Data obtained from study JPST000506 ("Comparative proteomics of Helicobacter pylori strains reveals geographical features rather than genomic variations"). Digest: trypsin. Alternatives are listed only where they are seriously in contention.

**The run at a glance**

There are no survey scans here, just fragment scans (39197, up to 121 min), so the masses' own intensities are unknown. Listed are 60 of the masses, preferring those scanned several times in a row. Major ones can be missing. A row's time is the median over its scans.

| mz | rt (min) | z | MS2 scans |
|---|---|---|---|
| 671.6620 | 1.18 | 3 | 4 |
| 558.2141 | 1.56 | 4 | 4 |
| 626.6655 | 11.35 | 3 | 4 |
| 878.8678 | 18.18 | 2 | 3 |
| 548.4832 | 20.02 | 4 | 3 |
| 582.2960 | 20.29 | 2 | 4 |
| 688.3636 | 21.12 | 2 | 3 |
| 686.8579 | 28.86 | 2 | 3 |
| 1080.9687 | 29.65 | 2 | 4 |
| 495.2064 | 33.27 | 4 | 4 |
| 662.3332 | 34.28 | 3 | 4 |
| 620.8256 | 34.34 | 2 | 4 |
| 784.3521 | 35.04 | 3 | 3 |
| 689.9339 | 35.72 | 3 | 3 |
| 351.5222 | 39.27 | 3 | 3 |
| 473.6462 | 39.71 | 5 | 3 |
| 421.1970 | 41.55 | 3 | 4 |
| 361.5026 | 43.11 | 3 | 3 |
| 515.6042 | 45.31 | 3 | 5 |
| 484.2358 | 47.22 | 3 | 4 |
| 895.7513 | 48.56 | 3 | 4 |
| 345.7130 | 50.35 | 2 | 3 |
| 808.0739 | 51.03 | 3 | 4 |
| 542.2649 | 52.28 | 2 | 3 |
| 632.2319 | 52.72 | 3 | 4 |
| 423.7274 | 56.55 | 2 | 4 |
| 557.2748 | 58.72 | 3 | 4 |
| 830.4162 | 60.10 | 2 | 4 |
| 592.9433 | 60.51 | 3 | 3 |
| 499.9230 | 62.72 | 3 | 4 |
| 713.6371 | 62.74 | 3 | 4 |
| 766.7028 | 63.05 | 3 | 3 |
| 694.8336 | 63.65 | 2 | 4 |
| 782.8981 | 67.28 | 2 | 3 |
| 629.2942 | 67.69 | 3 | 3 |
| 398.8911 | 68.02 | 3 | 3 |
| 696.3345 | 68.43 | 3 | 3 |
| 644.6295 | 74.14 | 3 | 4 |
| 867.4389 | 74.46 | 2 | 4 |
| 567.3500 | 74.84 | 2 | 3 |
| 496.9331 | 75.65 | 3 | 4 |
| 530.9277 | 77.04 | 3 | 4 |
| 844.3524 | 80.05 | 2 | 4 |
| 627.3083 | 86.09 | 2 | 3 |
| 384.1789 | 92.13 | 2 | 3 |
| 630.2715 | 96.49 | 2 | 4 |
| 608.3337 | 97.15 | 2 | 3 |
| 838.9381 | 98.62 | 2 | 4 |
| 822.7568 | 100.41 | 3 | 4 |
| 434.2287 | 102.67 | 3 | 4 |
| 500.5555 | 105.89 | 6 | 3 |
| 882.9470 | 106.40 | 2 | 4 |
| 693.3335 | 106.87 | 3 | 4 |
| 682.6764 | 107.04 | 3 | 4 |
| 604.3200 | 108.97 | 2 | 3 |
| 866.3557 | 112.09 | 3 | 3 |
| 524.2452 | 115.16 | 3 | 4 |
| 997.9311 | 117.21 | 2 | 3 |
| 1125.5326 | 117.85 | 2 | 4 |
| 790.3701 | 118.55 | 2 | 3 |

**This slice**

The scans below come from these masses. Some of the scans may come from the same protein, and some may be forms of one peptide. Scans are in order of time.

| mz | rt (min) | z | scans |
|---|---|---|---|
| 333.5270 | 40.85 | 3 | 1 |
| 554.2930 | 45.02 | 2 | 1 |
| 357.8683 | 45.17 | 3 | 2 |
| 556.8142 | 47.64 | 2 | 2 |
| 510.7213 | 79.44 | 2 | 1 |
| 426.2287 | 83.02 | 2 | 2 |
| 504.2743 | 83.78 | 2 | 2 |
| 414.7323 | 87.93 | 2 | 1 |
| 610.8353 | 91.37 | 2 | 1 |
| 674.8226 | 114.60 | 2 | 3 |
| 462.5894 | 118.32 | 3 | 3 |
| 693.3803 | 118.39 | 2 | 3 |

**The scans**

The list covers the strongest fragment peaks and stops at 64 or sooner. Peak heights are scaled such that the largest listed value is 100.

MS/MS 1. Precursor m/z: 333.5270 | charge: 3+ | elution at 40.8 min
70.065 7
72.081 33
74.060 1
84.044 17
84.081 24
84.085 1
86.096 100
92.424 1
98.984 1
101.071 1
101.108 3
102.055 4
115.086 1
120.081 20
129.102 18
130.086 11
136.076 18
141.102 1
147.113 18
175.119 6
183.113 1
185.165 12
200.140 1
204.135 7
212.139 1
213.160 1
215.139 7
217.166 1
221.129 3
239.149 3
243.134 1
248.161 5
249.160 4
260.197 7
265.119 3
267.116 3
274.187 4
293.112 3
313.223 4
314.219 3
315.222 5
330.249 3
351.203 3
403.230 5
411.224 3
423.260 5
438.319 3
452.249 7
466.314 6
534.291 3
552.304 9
Putative peptide: KAIQFYTK (55%)
Fragment annotation:
74.06 y1++
84.04 imm(Q-NH3)
84.08 imm(K-NH3)
86.10 imm(L/I)
101.07 imm(Q)
101.11 a1
120.08 imm(F)
129.10 y1-H2O
130.09 y1-NH3
136.08 imm(Y)
147.11 y1
183.11 b2-NH3
200.14 b2
212.14 b4-H2O++
248.16 y2
265.12 internal YT
313.22 b3
411.22 y3

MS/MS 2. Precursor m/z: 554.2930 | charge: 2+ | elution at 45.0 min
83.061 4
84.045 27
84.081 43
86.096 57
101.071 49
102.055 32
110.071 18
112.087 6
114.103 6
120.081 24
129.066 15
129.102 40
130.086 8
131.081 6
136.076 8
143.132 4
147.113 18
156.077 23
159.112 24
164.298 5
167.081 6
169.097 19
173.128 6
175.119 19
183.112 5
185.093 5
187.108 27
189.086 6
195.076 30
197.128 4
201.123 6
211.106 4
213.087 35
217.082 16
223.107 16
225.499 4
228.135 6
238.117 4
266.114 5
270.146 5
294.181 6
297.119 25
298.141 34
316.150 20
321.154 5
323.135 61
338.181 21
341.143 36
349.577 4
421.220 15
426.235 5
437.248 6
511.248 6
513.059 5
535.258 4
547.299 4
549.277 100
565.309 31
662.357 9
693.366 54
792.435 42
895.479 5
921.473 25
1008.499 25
Putative peptide: VSEVQQVYR (99%)
Fragment annotation:
84.05 imm(E-H2O)
101.07 imm(Q)
102.06 imm(E)
112.09 imm(R-NH3)
136.08 imm(Y)
159.11 a2
169.10 b2-H2O
175.12 y1
187.11 b2
298.14 b3-H2O
316.15 b3
321.15 y2-NH3
338.18 y2
437.25 y3
547.30 y4-H2O
565.31 y4
693.37 y5
792.44 y6
921.47 y7
1008.50 y8

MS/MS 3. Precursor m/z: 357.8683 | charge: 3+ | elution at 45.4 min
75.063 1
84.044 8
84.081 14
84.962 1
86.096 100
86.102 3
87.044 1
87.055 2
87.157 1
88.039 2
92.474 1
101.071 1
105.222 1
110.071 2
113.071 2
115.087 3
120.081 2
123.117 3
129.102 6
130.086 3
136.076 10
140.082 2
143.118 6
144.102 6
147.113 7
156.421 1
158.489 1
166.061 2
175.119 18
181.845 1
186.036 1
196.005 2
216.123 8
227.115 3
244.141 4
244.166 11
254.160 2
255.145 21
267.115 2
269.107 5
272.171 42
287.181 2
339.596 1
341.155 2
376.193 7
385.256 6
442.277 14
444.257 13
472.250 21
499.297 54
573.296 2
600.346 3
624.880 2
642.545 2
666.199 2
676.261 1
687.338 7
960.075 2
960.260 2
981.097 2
Putative peptide: SRDITGGLPR (99%)
Fragment annotation:
86.10 imm(L/I)
88.04 imm(D)
175.12 y1
227.12 b2-NH3
244.14 b2
254.16 y2-H2O
255.15 y2-NH3
272.17 y2
341.16 b3-H2O
385.26 y3
442.28 y4
444.26 a4
472.25 b4
499.30 y5
573.30 b5
600.35 y6
687.34 b7

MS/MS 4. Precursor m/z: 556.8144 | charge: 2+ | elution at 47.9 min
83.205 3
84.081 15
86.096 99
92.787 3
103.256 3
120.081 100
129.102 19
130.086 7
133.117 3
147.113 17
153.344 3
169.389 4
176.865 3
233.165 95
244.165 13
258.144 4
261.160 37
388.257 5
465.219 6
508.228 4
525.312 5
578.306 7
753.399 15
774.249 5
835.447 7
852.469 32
Putative peptide: FIVNNHLQK (99%)
Fragment annotation:
84.08 imm(K-NH3)
86.10 imm(L/I)
120.08 imm(F)
129.10 y1-H2O
130.09 y1-NH3
147.11 y1
233.17 a2
258.14 y2-NH3
261.16 b2
388.26 y3
465.22 internal VNNH
525.31 y4
753.40 y6
835.45 y7-NH3
852.47 y7

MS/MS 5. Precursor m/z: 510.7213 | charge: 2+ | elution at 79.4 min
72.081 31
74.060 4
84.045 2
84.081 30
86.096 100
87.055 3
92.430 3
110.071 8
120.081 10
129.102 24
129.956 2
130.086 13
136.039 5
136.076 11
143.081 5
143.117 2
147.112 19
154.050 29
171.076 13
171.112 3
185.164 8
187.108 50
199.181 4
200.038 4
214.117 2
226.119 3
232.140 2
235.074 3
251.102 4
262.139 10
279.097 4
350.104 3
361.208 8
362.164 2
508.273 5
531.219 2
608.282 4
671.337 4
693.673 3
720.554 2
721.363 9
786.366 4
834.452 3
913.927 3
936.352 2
Putative peptide: SM(ox)DYFVDK (99%)
Fragment annotation:
72.08 imm(V)
84.08 imm(K-NH3)
120.08 imm(F)
129.10 y1-H2O
130.09 y1-NH3
136.08 imm(Y)
147.11 y1
171.08 b2-CH4SO
235.07 b2
262.14 y2
350.10 b3
361.21 y3
508.27 y4
671.34 y5
786.37 y6

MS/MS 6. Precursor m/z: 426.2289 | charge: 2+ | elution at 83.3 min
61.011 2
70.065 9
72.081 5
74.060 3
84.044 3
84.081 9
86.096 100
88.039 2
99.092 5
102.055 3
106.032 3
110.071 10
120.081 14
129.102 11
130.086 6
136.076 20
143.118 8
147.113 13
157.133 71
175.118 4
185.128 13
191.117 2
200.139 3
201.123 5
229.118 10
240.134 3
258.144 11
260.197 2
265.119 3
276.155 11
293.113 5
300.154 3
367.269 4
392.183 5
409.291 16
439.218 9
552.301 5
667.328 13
Putative peptide: ALDLYEK (99%)
Fragment annotation:
84.04 imm(E-H2O)
84.08 imm(K-NH3)
86.10 imm(L/I)
88.04 imm(D)
102.06 imm(E)
129.10 y1-H2O
130.09 y1-NH3
136.08 imm(Y)
147.11 y1
157.13 a2
185.13 b2
201.12 internal LD-CO
229.12 internal LD
258.14 y2-H2O
265.12 internal YE-CO
276.16 y2
293.11 internal YE
300.15 b3
392.18 internal DLY
439.22 y3
552.30 y4
667.33 y5

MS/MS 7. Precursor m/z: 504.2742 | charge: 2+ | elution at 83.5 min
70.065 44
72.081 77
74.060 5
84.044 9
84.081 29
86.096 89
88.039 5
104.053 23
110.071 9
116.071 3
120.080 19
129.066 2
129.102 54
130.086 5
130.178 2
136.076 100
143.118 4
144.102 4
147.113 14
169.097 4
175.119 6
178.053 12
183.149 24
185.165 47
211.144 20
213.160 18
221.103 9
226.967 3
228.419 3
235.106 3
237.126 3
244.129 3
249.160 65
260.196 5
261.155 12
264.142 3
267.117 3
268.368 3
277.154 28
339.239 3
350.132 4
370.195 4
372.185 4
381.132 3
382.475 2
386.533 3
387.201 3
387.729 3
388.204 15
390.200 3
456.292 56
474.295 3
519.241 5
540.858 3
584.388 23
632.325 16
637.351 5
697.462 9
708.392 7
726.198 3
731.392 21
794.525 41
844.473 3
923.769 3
Putative peptide: YLVIEENK (99%)
Fragment annotation:
72.08 imm(V)
84.04 imm(E-H2O)
84.08 imm(K-NH3)
86.10 imm(L/I)
129.10 y1-H2O
130.09 y1-NH3
136.08 imm(Y)
147.11 y1
185.17 internal LV-CO
213.16 internal LV
244.13 y2-NH3
249.16 a2
261.16 y2
277.15 b2
372.19 y3-H2O
390.20 y3
519.24 y4
632.33 y5
731.39 y6
844.47 y7

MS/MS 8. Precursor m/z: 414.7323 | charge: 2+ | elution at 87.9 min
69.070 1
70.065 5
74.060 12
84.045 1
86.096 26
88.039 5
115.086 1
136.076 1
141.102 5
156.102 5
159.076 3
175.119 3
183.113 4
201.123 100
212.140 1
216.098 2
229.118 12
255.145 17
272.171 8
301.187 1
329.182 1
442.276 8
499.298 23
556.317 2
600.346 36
Against scan 3, the neutral mass is about 243.13 Da lighter. Recurring here: that scan's y1, y2, y4, y5 and y6. Moved by the same mass: that scan's b4 to 229.12 (b2 here).
Putative peptide: DITGGLPR (98%)
Fragment annotation:
70.07 imm(P)
74.06 imm(T)
86.10 imm(L/I)
88.04 a1
159.08 internal TG
175.12 y1
201.12 a2
216.10 internal TGG
229.12 b2
255.15 y2-NH3
272.17 y2
329.18 internal ITGG
442.28 y4
499.30 y5
600.35 y6

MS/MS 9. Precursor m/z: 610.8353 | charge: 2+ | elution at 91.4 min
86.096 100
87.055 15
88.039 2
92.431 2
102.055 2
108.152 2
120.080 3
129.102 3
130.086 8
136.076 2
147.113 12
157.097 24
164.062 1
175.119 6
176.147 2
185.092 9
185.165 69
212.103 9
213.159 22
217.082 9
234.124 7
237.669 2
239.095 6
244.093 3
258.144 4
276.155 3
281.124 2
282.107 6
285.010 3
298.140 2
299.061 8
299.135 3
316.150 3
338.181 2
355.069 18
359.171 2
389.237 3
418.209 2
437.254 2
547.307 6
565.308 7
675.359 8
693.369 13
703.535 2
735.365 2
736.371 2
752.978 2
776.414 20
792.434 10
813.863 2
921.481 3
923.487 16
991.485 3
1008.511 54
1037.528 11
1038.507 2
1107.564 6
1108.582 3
Compared with scan 2, the neutral mass is about 113.08 Da heavier. Shared peaks include scan 2's y1, y2, y3, y4, y5, y6, y7 and y8.
Putative peptide: IVSEVQQVYR (99%)
Fragment annotation:
86.10 imm(L/I)
102.06 imm(E)
136.08 imm(Y)
175.12 y1
185.17 a2
213.16 b2
217.08 internal SE
298.14 internal VSE-H2O
316.15 internal VSE
338.18 y2
437.25 y3
565.31 y4
693.37 y5
792.43 y6
921.48 y7
991.49 y8-NH3
1008.51 y8

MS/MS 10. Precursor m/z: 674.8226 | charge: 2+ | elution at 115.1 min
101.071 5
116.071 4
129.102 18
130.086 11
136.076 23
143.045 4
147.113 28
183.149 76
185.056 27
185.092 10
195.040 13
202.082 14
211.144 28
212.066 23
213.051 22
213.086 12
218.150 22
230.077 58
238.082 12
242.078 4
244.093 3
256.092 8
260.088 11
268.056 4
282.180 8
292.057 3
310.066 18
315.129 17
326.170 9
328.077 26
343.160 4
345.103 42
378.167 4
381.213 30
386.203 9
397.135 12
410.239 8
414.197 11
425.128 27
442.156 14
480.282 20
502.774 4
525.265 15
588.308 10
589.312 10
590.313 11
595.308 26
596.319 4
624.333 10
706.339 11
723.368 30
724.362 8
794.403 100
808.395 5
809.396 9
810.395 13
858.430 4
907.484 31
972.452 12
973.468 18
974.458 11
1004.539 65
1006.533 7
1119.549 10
Putative peptide: DNDPIAQDVYAK (99%)
Fragment annotation:
101.07 imm(Q)
129.10 y1-H2O
130.09 y1-NH3
136.08 imm(Y)
147.11 y1
183.15 internal PI-CO
185.09 internal DP-CO
202.08 a2
211.14 internal PI
212.07 b2-H2O
213.05 b2-NH3
213.09 internal DP
218.15 y2
230.08 b2
244.09 internal QD
282.18 internal PIA
315.13 internal AQD
326.17 internal DPI
328.08 b3-NH3
343.16 internal QDV
345.10 b3
378.17 internal DVY
381.21 y3
410.24 internal PIAQ
414.20 internal AQDV
425.13 b4-NH3
442.16 b4
480.28 y4
502.77 y9++
525.27 internal PIAQD
595.31 y5
624.33 internal PIAQDV
706.34 y6-NH3
723.37 y6
794.40 y7
907.48 y8
1004.54 y9

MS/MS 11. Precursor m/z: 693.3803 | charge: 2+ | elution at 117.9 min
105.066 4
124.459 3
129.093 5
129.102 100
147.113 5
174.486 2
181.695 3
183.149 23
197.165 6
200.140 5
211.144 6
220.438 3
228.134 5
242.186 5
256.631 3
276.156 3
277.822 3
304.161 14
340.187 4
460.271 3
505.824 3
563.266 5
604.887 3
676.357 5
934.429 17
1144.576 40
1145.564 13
Putative peptide: KIPIEELSAEEK (99%)
Fragment annotation:
129.10 y1-H2O
147.11 y1
242.19 b2
276.16 y2
340.19 internal PIE
563.27 y5
676.36 y6
934.43 y8
1144.58 y10

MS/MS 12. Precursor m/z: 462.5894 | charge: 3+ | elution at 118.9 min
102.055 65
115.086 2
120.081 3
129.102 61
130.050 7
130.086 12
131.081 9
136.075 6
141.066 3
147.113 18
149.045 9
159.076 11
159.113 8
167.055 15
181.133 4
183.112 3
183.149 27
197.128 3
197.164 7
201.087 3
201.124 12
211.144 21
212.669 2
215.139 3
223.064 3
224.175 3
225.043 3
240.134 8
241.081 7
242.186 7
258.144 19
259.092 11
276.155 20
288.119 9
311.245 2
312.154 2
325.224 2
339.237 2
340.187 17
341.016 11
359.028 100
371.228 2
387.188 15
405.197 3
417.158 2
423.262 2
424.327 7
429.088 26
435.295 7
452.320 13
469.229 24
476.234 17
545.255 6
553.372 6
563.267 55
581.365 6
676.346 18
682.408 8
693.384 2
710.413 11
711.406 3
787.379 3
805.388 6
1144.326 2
The same neutral mass as scan 11, in a different charge state. Recurring here: that scan's b2, y1, y2, y5 and y6.
Putative peptide: KIPIEELSAEEK (99%)
Fragment annotation:
102.06 imm(E)
129.10 y1-H2O
130.09 y1-NH3
147.11 y1
224.18 b2-H2O
242.19 b2
258.14 y2-H2O
276.16 y2
288.12 internal SAE
311.25 a3
339.24 b3
340.19 internal PIE
387.19 y3-H2O
405.20 y3
417.16 internal SAEE
424.33 a4
435.30 b4-NH3
452.32 b4
469.23 internal PIEE
476.23 y4
545.26 y5-H2O
553.37 a5
563.27 y5
581.37 b5
676.35 y6
682.41 a6
693.38 b6-NH3
710.41 b6
787.38 y7-H2O
805.39 y7

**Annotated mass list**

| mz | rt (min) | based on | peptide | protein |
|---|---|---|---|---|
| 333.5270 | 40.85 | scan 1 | KAIQFYTK (uncertain) | hcpA, if the peptide is right |
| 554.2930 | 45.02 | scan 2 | VSEVQQVYR | rpoBC |
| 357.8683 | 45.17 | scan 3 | SRDITGGLPR | rpoBC |
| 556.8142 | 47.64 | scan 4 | FIVNNHLQK | nusA |
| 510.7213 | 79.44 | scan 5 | SM(ox)DYFVDK | rpoBC |
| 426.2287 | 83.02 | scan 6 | ALDLYEK | hcpA |
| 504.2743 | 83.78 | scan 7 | YLVIEENK | a variant or close relative of nusA |
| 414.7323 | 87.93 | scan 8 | DITGGLPR | rpoBC |
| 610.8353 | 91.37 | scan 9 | IVSEVQQVYR | rpoBC |
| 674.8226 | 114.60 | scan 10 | DNDPIAQDVYAK | rpoBC |
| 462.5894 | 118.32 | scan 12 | KIPIEELSAEEK | nusA |
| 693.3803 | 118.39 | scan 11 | KIPIEELSAEEK | nusA |

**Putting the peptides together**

- Scans 2, 3, 5, 8, 9 and 10: 6 peptides of Bifunctional DNA-directed RNA polymerase subunit beta-beta' (rpoBC, O25806). These scans cover residues 2449-2460, 2640-2649, 2695-2702 and 2743-2752 of its 2890 residues.
- Scans 4, 7, 11 and 12: 3 peptides of Transcription termination/antitermination protein NusA (nusA, Q9ZJA6) or of its close relatives.